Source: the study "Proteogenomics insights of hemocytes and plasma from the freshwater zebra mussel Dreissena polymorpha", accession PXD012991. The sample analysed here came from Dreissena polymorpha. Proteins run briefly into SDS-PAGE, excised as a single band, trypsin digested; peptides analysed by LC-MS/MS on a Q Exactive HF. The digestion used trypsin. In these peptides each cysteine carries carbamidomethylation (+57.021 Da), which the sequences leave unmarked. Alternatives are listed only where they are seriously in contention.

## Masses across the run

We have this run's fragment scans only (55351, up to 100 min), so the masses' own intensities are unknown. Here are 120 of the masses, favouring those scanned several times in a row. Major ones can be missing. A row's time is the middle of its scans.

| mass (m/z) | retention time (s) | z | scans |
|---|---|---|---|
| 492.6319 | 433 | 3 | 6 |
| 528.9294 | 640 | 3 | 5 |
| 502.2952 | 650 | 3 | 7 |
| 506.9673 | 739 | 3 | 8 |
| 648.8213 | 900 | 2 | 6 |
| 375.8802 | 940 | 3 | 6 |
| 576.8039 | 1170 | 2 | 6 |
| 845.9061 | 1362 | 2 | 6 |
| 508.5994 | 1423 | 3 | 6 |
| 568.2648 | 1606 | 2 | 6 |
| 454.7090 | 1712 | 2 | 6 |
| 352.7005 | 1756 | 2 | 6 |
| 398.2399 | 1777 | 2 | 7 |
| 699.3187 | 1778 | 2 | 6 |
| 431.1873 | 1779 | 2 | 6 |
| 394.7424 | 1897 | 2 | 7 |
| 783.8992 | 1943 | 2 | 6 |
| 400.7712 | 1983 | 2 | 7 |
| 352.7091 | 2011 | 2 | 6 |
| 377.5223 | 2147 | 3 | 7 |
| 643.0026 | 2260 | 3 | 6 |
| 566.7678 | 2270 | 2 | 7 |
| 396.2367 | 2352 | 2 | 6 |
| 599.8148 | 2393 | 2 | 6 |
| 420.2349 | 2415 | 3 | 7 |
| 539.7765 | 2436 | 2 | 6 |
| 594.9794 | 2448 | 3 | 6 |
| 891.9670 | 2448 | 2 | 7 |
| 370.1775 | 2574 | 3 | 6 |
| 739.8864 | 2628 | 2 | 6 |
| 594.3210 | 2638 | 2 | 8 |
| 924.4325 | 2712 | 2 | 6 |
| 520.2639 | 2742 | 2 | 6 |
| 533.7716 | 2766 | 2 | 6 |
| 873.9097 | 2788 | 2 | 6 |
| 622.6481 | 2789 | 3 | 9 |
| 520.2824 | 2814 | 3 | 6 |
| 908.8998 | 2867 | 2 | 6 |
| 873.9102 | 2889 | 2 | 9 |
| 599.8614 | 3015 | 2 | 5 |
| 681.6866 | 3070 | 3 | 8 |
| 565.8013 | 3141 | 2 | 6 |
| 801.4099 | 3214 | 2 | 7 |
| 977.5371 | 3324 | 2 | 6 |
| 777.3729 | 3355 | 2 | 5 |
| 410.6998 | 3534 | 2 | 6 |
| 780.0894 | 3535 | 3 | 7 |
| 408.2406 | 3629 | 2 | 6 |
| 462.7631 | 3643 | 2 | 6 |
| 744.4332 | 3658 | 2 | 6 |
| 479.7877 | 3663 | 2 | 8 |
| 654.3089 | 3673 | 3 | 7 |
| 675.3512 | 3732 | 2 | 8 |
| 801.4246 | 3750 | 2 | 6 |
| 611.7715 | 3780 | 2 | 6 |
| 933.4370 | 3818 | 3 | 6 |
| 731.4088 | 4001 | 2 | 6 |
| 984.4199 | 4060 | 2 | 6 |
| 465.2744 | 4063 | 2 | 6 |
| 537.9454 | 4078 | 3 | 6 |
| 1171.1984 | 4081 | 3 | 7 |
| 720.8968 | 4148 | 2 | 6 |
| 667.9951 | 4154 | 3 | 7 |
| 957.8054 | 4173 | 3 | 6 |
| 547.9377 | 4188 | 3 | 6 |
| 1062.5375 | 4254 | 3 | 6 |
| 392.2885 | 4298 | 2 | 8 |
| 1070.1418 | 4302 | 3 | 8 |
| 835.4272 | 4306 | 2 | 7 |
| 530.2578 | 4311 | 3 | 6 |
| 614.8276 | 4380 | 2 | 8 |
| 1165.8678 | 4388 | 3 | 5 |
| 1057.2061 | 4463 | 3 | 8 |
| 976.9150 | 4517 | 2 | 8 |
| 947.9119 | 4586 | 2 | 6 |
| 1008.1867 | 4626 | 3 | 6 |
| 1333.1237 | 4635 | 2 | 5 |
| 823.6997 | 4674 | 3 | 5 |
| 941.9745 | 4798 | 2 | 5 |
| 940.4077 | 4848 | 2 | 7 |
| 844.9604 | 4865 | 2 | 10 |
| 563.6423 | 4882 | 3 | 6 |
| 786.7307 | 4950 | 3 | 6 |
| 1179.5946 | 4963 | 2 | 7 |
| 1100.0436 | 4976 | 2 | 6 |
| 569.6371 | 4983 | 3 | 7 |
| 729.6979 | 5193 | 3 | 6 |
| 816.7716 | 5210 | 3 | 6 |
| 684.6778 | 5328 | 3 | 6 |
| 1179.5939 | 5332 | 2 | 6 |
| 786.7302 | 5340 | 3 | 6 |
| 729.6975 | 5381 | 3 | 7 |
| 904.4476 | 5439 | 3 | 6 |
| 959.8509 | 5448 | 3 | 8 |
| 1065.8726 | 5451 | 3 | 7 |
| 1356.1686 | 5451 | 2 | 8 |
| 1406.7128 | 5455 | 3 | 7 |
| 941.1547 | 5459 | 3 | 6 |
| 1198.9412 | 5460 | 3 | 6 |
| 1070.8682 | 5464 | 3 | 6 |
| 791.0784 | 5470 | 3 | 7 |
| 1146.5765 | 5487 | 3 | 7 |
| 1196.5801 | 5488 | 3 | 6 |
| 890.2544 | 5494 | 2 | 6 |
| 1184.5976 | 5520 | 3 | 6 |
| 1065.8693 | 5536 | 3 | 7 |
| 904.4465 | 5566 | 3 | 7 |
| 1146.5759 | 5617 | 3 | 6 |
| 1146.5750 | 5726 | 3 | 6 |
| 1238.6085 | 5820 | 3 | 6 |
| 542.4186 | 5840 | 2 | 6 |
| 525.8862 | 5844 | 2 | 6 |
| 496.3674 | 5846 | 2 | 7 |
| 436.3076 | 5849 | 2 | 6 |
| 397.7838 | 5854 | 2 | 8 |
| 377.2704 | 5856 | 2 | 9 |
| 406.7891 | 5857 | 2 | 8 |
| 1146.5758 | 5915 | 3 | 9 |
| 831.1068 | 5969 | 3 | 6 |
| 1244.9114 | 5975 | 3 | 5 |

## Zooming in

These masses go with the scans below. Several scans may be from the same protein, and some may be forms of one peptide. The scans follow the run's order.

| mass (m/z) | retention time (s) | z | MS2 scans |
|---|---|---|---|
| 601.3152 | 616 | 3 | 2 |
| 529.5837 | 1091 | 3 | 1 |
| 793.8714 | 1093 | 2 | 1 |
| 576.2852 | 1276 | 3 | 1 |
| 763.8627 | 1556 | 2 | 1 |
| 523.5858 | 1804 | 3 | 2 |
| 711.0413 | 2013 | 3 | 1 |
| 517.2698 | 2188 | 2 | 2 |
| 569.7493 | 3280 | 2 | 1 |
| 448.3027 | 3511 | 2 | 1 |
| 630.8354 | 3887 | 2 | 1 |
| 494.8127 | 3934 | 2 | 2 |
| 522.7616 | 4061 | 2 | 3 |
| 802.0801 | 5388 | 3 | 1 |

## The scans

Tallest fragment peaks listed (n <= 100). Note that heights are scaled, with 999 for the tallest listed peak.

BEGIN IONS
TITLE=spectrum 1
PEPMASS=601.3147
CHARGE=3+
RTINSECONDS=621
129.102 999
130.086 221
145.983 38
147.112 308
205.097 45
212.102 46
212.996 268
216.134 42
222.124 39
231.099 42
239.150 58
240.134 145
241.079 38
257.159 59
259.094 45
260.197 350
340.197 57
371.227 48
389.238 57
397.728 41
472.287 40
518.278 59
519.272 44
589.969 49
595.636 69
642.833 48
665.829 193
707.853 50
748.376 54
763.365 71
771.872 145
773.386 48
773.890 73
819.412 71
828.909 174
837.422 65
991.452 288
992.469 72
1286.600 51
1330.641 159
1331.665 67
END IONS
Top candidate: KQSKPNKGDATEEEIK (99%)
Source protein: 60S ribosomal protein L13 (DPMN_177720, A0A9D4IKG3)
Explained peaks:
ion	m/z
y1-H2O	129.102
y1-NH3	130.086
y1	147.112
PN internal	212.102
SK internal	216.134
TE internal	231.099
b2-H2O	239.150
b2-NH3	240.134
b2	257.159
EE internal	259.094
y2	260.197
KPN internal	340.197
y3-H2O	371.227
y3	389.238
b7-NH3²⁺	397.728
b4	472.287
y4	518.278
b10-NH3²⁺	519.272
precursor-NH3³⁺	595.636
b12²⁺	642.833
y12²⁺	665.829
y6	748.376
b14-NH3²⁺	763.365
b14²⁺	771.872
y14²⁺	773.386
y14²⁺ isotope	773.890
y7	819.412
y15-NH3²⁺	828.909
y15²⁺	837.422
y9	991.452
y12	1330.641

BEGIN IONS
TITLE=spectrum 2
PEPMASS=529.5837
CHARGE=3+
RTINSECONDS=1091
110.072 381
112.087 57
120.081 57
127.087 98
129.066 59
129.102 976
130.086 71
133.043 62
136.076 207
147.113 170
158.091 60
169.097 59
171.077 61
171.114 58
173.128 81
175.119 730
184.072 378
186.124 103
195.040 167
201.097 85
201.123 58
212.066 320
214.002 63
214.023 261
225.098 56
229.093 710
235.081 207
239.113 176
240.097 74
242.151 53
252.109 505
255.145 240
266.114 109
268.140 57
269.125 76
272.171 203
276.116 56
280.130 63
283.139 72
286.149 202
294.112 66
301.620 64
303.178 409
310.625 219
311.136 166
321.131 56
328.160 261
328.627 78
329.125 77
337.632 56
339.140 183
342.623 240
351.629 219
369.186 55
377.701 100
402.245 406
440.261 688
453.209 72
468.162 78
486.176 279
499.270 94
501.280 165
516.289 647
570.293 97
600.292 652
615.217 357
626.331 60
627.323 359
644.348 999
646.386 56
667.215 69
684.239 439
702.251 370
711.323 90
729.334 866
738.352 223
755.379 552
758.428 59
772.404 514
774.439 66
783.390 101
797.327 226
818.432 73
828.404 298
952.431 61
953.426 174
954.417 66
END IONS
Top candidate: NHSM[Oxidation]ESLQQNVQR (99%)
Source protein: 60S ribosomal protein L13 (DPMN_177720, A0A9D4IKG3)
Explained peaks:
ion	m/z
imm(H)	110.072
imm(R-NH3)	112.087
y1-NH3	158.091
SL-CO internal	173.128
y1	175.119
SL internal	201.123
HS internal	225.098
b2-NH3	235.081
LQ internal	242.151
b2	252.109
y2-NH3	286.149
y2	303.178
b3-H2O	321.131
b3	339.140
b6-H2O²⁺	342.623
b6²⁺	351.629
y3	402.245
b4-H2O	468.162
b4	486.176
y4	516.289
b5	615.217
y5-NH3	627.323
y5	644.348
b6-H2O	684.239
b6	702.251
y6-NH3	755.379
y6	772.404
b7-H2O	797.327

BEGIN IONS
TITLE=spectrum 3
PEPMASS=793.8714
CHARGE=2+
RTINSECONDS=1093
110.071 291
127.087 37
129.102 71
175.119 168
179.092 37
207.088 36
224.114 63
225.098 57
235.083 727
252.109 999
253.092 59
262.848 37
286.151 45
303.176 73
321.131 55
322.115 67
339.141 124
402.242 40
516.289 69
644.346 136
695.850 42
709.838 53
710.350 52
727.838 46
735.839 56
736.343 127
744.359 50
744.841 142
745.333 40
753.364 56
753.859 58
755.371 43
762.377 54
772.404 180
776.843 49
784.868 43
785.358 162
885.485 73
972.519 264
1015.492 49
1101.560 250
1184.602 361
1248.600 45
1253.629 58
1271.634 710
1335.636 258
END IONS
The same neutral mass as scan 2, at another charge and at about the same time. Recurring here: scan 2's b2, b3, y1, y2, y3, y4, y5 and y6.
Top candidate: NHSM[Oxidation]ESLQQNVQR (99%)
Source protein: 60S ribosomal protein L13 (DPMN_177720, A0A9D4IKG3)
Explained peaks:
ion	m/z
imm(H)	110.071
y1	175.119
HS-H2O internal	207.088
a2	224.114
HS internal	225.098
b2-NH3	235.083
b2	252.109
y2-NH3	286.151
y2	303.176
b3-H2O	321.131
b3-NH3	322.115
b3	339.141
y3	402.242
y4	516.289
y5	644.346
y12-H2O²⁺	727.838
y6-NH3	755.371
y6	772.404
precursor-H2O²⁺	784.868
precursor-NH3²⁺	785.358
y7	885.485
y8	972.519
y9	1101.560
y10-CH4SO	1184.602
y10	1248.600
y11-CH4SO	1271.634
y11	1335.636

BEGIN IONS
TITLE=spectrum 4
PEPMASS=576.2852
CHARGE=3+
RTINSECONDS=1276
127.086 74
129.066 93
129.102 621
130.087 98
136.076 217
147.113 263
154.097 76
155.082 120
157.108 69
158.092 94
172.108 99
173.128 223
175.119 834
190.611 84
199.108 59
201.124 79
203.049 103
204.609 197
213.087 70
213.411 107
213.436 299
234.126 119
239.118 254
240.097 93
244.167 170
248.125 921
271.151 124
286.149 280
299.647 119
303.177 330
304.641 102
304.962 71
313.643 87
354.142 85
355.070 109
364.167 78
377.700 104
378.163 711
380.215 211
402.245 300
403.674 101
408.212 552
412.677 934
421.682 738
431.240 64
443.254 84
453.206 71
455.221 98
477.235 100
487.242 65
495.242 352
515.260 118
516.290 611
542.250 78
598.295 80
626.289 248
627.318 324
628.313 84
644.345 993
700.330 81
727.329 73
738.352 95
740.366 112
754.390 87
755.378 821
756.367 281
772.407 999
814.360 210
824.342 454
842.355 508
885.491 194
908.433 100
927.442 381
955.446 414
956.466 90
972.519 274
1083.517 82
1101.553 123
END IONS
Relative to scan 2, the neutral mass is about 140.10 Da heavier. Shared peaks include scan 2's y1, y2, y3, y4, y5 and y6. Moved by the same mass, divided by the ion's charge: scan 2's b4 to 626.289 (b5 here), b6 to 842.355 (b7 here), b6²⁺ to 421.682 (b7²⁺ here).
Top candidate: RNHSMESLQQNVQR (99%)
Source protein: 60S ribosomal protein L13 (DPMN_177720, A0A9D4IKG3)
Explained peaks:
ion	m/z
y1-H2O	157.108
y1-NH3	158.092
SL-CO internal	173.128
y1	175.119
SL internal	201.124
b3²⁺	204.609
b4-H2O²⁺	239.118
b4²⁺	248.125
b2	271.151
y2-NH3	286.149
y2	303.177
b5-H2O²⁺	304.641
b5²⁺	313.643
b6²⁺	378.163
a3	380.215
y3	402.245
b3	408.212
b7-H2O²⁺	412.677
b7²⁺	421.682
y7²⁺	443.254
b4-H2O	477.235
b4	495.242
y4	516.290
b9²⁺	542.250
b5	626.289
y5-NH3	627.318
y5	644.345
y6-NH3	755.378
y6	772.407
a7	814.360
b7-H2O	824.342
b7	842.355
y7	885.491
a8	927.442
b8	955.446
y8	972.519
y9	1101.553

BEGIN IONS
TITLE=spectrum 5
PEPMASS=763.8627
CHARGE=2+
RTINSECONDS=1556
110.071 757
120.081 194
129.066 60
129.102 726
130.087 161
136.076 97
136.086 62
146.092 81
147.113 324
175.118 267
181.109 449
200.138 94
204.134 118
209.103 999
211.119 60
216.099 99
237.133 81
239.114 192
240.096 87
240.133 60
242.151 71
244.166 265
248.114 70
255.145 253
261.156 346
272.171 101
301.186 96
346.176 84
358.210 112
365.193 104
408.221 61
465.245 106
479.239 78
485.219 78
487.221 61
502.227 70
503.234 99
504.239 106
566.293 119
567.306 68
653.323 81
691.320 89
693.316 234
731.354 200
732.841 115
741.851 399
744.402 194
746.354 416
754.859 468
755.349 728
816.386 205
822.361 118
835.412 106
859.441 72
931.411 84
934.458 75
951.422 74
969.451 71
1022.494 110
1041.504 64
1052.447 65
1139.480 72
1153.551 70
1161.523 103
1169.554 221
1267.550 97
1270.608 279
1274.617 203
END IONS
Top candidate: QQTFYDRTEGGPK (99%)
Source protein: S-methyl-5'-thioadenosine phosphorylase (DPMN_177106, A0A9D4IHI9)
Explained peaks:
ion	m/z
imm(F)	120.081
y1-H2O	129.102
y1-NH3	130.087
imm(Y)	136.076
y1	147.113
b2-H2O	239.114
b2-NH3	240.096
y2	244.166
y3	301.186
y4	358.210
DRTE internal	502.227
y9-NH3²⁺	503.234
y12-NH3²⁺	691.320
y7	744.402
precursor-H2O²⁺	754.859
precursor-NH3²⁺	755.349
y8	859.441
y9	1022.494
y10	1169.554
y11	1270.608

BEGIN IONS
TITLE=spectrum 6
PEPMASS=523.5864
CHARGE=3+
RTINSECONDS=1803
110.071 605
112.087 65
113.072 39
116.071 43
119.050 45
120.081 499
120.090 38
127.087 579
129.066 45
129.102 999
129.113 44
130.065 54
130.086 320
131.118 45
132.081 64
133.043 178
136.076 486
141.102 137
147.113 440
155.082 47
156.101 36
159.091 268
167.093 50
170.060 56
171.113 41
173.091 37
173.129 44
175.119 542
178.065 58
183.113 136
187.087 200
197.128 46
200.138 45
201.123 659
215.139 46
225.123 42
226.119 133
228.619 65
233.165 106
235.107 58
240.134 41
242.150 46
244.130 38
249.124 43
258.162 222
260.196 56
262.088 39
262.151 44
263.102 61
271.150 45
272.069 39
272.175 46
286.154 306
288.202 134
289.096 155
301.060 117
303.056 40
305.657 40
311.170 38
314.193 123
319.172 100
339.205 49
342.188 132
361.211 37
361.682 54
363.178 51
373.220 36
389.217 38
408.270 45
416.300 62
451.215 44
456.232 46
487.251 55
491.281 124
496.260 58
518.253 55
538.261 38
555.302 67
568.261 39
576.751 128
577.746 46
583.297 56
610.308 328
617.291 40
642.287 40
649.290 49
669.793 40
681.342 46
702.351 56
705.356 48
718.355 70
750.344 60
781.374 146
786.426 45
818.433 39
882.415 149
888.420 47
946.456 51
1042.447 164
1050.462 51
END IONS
Top candidate: VWIQCTGNPGHGSR (99%)
Source protein: N-acyl-aliphatic-L-amino acid amidohydrolase (DPMN_118099, A0A9D4GJG0)
Explained peaks:
ion	m/z
imm(H)	110.071
imm(R-NH3)	112.087
imm(R)	129.113
imm(C(cam))	133.043
imm(W)	159.091
y1	175.119
y4²⁺	228.619
a2	258.162
y2	262.151
b2	286.154
y6²⁺	305.657
y3	319.172
y4	456.232
y11-H2O²⁺	576.751
y6	610.308
y8	781.374
y9	882.415
y10	1042.447

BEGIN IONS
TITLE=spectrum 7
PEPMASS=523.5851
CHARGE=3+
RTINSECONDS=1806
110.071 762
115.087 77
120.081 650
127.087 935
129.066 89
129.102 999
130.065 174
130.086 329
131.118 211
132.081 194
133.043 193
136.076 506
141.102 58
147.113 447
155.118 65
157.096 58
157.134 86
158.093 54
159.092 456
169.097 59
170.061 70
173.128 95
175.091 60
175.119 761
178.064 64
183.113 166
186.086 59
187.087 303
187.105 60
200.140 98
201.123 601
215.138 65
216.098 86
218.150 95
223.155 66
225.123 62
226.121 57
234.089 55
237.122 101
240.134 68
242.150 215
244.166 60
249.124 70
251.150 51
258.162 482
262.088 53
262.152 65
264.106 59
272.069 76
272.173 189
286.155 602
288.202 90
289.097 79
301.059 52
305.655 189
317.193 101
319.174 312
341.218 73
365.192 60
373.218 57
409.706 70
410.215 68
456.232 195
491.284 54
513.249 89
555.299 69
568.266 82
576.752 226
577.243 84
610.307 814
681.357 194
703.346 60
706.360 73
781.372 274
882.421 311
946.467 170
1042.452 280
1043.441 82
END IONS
The same precursor as scan 6 and at about the same time. Recurring here: scan 6's y2, y3, y4, y6, y6²⁺, y8, y9 and y10.
Top candidate: VWIQCTGNPGHGSR (99%)
Source protein: N-acyl-aliphatic-L-amino acid amidohydrolase (DPMN_118099, A0A9D4GJG0)
Explained peaks:
ion	m/z
imm(H)	110.071
imm(C(cam))	133.043
y1-NH3	158.093
imm(W)	159.092
y1	175.119
a2	258.162
y2	262.152
b2	286.155
y6²⁺	305.655
y3	319.174
y4	456.232
y5	513.249
y11-H2O²⁺	576.752
y11-NH3²⁺	577.243
y6	610.307
y8	781.372
y9	882.421
y10	1042.452

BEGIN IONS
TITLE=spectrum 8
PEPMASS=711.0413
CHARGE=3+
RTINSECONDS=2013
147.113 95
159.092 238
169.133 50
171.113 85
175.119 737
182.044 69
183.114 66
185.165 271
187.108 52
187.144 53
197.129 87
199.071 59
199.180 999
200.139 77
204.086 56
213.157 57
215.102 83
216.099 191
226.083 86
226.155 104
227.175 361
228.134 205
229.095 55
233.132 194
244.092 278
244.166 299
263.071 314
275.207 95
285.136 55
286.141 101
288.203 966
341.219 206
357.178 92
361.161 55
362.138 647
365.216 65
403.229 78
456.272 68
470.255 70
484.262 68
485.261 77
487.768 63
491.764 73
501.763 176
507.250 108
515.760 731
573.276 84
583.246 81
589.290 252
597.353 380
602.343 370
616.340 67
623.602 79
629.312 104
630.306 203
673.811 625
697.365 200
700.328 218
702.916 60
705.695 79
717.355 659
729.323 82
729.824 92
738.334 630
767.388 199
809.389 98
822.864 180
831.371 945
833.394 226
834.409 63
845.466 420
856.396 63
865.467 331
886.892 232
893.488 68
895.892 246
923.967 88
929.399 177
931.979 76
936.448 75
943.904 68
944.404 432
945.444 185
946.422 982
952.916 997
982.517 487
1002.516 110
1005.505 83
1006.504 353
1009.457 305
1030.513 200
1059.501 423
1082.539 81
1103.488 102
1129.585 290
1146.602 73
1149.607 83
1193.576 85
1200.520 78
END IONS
Top candidate: RNNVIPNGHFHKDWQIR (99%)
Source protein: 60S ribosomal protein L13 (DPMN_177720, A0A9D4IKG3)
Explained peaks:
ion	m/z
imm(W)	159.092
y1	175.119
y2	288.203
b4	484.262
y7²⁺	491.764
b9²⁺	501.763
b5	597.353
y4	602.343
y5-NH3	700.328
y5	717.355
y6	845.466
b8	865.467
y7	982.517
b9	1002.516
y8	1129.585
b10	1149.607

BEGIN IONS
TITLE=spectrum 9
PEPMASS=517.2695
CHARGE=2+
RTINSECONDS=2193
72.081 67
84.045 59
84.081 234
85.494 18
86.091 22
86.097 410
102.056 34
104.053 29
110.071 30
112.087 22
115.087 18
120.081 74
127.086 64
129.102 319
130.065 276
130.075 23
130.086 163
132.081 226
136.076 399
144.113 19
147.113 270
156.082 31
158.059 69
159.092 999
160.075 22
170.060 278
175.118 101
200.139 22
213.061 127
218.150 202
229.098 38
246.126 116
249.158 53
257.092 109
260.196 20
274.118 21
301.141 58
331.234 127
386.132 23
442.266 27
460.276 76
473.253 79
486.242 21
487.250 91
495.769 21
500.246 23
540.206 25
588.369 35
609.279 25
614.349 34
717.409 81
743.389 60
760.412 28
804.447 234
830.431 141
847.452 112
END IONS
Top candidate: none found

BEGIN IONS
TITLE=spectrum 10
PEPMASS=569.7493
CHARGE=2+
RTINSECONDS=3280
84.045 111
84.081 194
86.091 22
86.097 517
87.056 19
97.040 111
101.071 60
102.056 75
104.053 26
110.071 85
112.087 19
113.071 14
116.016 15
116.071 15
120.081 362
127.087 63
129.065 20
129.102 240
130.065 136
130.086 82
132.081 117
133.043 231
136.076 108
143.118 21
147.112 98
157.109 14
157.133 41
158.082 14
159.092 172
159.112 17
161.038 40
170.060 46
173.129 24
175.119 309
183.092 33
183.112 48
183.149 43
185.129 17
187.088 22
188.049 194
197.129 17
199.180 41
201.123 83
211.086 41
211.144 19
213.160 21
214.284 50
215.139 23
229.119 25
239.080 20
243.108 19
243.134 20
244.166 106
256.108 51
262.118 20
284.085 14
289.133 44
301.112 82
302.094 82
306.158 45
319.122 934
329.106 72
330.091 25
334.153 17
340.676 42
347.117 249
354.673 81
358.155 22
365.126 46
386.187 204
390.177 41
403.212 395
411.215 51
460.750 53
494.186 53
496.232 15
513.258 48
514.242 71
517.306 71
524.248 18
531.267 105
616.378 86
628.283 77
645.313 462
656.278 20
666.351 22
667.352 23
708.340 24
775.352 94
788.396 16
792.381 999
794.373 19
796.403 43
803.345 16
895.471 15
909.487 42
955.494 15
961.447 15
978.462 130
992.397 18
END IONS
Top candidate: CWFNQPMR (99%)
Source protein: 60S ribosomal protein L13 (DPMN_177720, A0A9D4IKG3)
Explained peaks:
ion	m/z
imm(Q-NH3)	84.045
imm(N)	87.056
imm(Q)	101.071
imm(M)	104.053
imm(R-NH3)	112.087
imm(F)	120.081
a1	133.043
y1-H2O	157.109
imm(W)	159.092
y1	175.119
NQ internal	243.108
FN internal	262.118
y2-NH3	289.133
y2	306.158
a2	319.122
b2-H2O	329.106
WF internal	334.153
b2	347.117
y3-NH3	386.187
FNQ internal	390.177
y3	403.212
b3	494.186
y4-H2O	513.258
y4-NH3	514.242
y4	531.267
y5-NH3	628.283
y5	645.313
y6-NH3	775.352
y6	792.381
y7	978.462

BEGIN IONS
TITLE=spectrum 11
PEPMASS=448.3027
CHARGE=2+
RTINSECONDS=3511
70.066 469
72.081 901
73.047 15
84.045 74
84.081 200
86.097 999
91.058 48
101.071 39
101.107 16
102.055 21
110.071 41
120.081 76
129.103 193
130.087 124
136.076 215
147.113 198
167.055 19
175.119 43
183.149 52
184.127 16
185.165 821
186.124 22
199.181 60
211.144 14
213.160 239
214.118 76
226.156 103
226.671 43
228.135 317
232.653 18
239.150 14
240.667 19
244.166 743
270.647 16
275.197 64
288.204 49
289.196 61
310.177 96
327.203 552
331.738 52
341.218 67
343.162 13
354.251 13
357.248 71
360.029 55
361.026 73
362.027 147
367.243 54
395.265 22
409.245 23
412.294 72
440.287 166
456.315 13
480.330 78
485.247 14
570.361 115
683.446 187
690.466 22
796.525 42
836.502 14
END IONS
Top candidate: VLLNVIPK (99%)
Source protein: S-methyl-5'-thioadenosine phosphorylase (DPMN_177106, A0A9D4IHI9)
Explained peaks:
ion	m/z
imm(P)	70.066
imm(V)	72.081
imm(K-NH3)	84.081
imm(L/I)	86.097
imm(K)	101.107
y1-H2O	129.103
y1-NH3	130.087
y1	147.113
IP-CO internal	183.149
a2	185.165
NV-CO internal	186.124
IP internal	211.144
b2	213.160
NV internal	214.118
y2-H2O	226.156
LN internal	228.135
y2	244.166
LNV internal	327.203
LLN internal	341.218
y3	357.248
a4	412.294
b4	440.287
y4	456.315
y5	570.361
y6	683.446
y7	796.525

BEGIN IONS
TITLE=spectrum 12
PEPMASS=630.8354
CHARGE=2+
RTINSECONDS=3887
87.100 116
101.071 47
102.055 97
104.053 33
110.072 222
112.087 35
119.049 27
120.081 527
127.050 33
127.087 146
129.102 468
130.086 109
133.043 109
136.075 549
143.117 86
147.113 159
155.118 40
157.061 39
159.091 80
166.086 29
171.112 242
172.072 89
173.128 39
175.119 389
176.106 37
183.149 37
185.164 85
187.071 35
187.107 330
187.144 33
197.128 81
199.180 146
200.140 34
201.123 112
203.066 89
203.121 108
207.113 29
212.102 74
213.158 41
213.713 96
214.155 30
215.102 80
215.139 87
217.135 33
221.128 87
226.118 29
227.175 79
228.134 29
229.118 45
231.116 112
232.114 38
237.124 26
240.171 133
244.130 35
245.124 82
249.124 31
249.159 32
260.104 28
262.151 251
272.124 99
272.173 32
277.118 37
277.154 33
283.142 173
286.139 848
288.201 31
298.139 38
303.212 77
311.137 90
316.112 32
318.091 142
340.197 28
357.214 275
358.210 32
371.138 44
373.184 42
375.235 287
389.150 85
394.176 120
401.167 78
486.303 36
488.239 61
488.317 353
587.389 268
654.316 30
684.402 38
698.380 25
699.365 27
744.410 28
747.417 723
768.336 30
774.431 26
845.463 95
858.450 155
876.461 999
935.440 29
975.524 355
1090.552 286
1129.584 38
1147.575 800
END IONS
Top candidate: IGDVECVLLSR (99%)
Source protein: S-methyl-5'-thioadenosine phosphorylase (DPMN_177106, A0A9D4IHI9)
Explained peaks:
ion	m/z
imm(E)	102.055
imm(R-NH3)	112.087
imm(C(cam))	133.043
a2	143.117
b2	171.112
LS-CO internal	173.128
y1	175.119
VL-CO internal	185.164
DV-CO internal	187.107
LL-CO internal	199.180
LS internal	201.123
VL internal	213.158
DV internal	215.102
LL internal	227.175
VE internal	229.118
y2-NH3	245.124
CV internal	260.104
y2	262.151
GDV internal	272.124
b3	286.139
y3-NH3	358.210
VEC-H2O internal	371.138
y3	375.235
VEC internal	389.150
GDVE internal	401.167
y4	488.317
y5	587.389
y6	747.417
y7-H2O	858.450
y7	876.461
y8	975.524
y9	1090.552
y10	1147.575

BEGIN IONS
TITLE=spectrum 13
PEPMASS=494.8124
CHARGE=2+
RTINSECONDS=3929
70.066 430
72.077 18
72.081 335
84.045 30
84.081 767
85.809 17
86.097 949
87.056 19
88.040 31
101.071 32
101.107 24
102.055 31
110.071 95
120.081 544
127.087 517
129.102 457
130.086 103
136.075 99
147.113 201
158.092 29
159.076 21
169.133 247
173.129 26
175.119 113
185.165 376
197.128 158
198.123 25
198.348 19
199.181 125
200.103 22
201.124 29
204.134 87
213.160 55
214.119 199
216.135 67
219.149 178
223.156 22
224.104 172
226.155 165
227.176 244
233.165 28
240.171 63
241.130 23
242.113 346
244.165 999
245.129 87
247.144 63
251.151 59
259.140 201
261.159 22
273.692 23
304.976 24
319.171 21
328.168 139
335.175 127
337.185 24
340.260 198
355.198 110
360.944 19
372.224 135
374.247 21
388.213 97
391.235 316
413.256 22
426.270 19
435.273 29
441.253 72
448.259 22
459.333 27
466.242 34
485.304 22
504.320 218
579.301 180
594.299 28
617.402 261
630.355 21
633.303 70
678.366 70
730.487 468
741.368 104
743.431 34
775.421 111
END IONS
Top candidate: SK[Carbamyl]LILFPK (90%)
Source protein: 60S ribosomal protein L13 (DPMN_177720, A0A9D4IKG3)
Explained peaks:
ion	m/z
imm(P)	70.066
imm(K-NH3)	84.081
imm(L/I)	86.097
imm(K)	101.107
imm(F)	120.081
y1-H2O	129.102
y1-NH3	130.086
y1	147.113
LI-CO internal	199.181
y2-H2O	226.155
LI internal	227.176
LF-CO internal	233.165
b2-H2O	241.130
b2-NH3	242.113
y2	244.165
FP internal	245.129
b2	259.140
LF internal	261.159
LIL internal	340.260
b3-NH3	355.198
b3	372.224
y3	391.235
b4	485.304
y4	504.320
y5	617.402
y6	730.487

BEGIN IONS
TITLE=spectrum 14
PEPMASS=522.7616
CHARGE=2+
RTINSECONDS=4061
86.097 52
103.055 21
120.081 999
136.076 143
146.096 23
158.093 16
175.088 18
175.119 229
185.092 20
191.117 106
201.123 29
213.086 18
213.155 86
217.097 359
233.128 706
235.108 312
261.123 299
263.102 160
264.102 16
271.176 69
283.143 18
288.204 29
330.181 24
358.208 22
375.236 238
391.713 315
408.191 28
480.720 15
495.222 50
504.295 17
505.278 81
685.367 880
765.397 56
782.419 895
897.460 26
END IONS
Top candidate: FDPYFSLR (99%)
Source protein: 60S ribosomal protein L13 (DPMN_177720, A0A9D4IKG3)
Explained peaks:
ion	m/z
imm(L/I)	86.097
imm(F)	120.081
imm(Y)	136.076
y1-NH3	158.093
y1	175.119
DP-CO internal	185.092
SL internal	201.123
DP internal	213.086
PY-CO internal	233.128
a2	235.108
PY internal	261.123
b2	263.102
y2-NH3	271.176
y2	288.204
y3-NH3	358.208
y3	375.236
y6²⁺	391.713
PYF internal	408.191
PYFS internal	495.222
y4-H2O	504.295
y4-NH3	505.278
y5	685.367
y6-NH3	765.397
y6	782.419

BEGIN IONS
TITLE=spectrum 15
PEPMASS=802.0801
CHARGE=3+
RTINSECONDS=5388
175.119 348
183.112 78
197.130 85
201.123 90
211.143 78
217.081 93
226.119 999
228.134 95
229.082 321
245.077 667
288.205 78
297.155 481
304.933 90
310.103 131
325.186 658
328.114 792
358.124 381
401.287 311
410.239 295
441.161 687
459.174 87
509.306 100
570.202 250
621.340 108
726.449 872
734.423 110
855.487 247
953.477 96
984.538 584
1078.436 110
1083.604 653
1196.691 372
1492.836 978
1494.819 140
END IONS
Top candidate: [Acetyl]-ADETEPQVPAQIVEEPLDLIR (99%)
Source protein: U6 snRNA-associated Sm-like protein LSm3 (LSM3, A0A9D4MQL5)
Explained peaks:
ion	m/z
y1	175.119
VP internal	197.130
PL internal	211.143
DE-CO internal	217.081
PQ internal	226.119
QV internal	228.134
b2	229.082
DE internal	245.077
y2	288.205
PAQ internal	297.155
PQV internal	325.186
b3	358.124
y3	401.287
PAQI internal	410.239
b4-H2O	441.161
b4	459.174
PAQIV internal	509.306
b5-H2O	570.202
PQVPAQ internal	621.340
y6	726.449
y7	855.487
y8	984.538
y9	1083.604
y10	1196.691
y13	1492.836

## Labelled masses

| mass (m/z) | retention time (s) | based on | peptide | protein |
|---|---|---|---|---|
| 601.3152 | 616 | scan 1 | KQSKPNKGDATEEEIK | 60S ribosomal protein L13 (A0A9D4IKG3) |
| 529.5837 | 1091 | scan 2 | NHSM[Oxidation]ESLQQNVQR | 60S ribosomal protein L13 (A0A9D4IKG3) |
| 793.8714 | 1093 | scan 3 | NHSM[Oxidation]ESLQQNVQR | 60S ribosomal protein L13 (A0A9D4IKG3) |
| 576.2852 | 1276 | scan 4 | RNHSMESLQQNVQR | 60S ribosomal protein L13 (A0A9D4IKG3) |
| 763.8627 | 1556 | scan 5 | QQTFYDRTEGGPK | S-methyl-5'-thioadenosine phosphorylase (A0A9D4IHI9) |
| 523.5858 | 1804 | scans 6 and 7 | VWIQCTGNPGHGSR | N-acyl-aliphatic-L-amino acid amidohydrolase (A0A9D4GJG0) |
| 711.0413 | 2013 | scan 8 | RNNVIPNGHFHKDWQIR | 60S ribosomal protein L13 (A0A9D4IKG3) |
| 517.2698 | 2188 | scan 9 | no label | - |
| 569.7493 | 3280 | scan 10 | CWFNQPMR | 60S ribosomal protein L13 (A0A9D4IKG3) |
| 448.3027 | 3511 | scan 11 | VLLNVIPK | S-methyl-5'-thioadenosine phosphorylase (A0A9D4IHI9) |
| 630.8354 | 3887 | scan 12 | IGDVECVLLSR | S-methyl-5'-thioadenosine phosphorylase (A0A9D4IHI9) |
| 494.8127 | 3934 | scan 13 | SK[Carbamyl]LILFPK | 60S ribosomal protein L13 (A0A9D4IKG3) |
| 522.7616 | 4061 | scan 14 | FDPYFSLR | 60S ribosomal protein L13 (A0A9D4IKG3) |
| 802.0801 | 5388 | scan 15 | [Acetyl]-ADETEPQVPAQIVEEPLDLIR | LSM3 |

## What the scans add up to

- Scans 1, 2, 3, 4, 8, 10, 13 and 14: 7 peptides of 60S ribosomal protein L13 (DPMN_177720, A0A9D4IKG3). These scans cover residues 5-21, 24-31, 103-116, 122-145 and 176-183 of its 219 residues.
- Scans 5, 11 and 12: 3 peptides of S-methyl-5'-thioadenosine phosphorylase (DPMN_177106, A0A9D4IHI9). These scans cover residues 44-54, 115-127 and 250-257 of its 284 residues.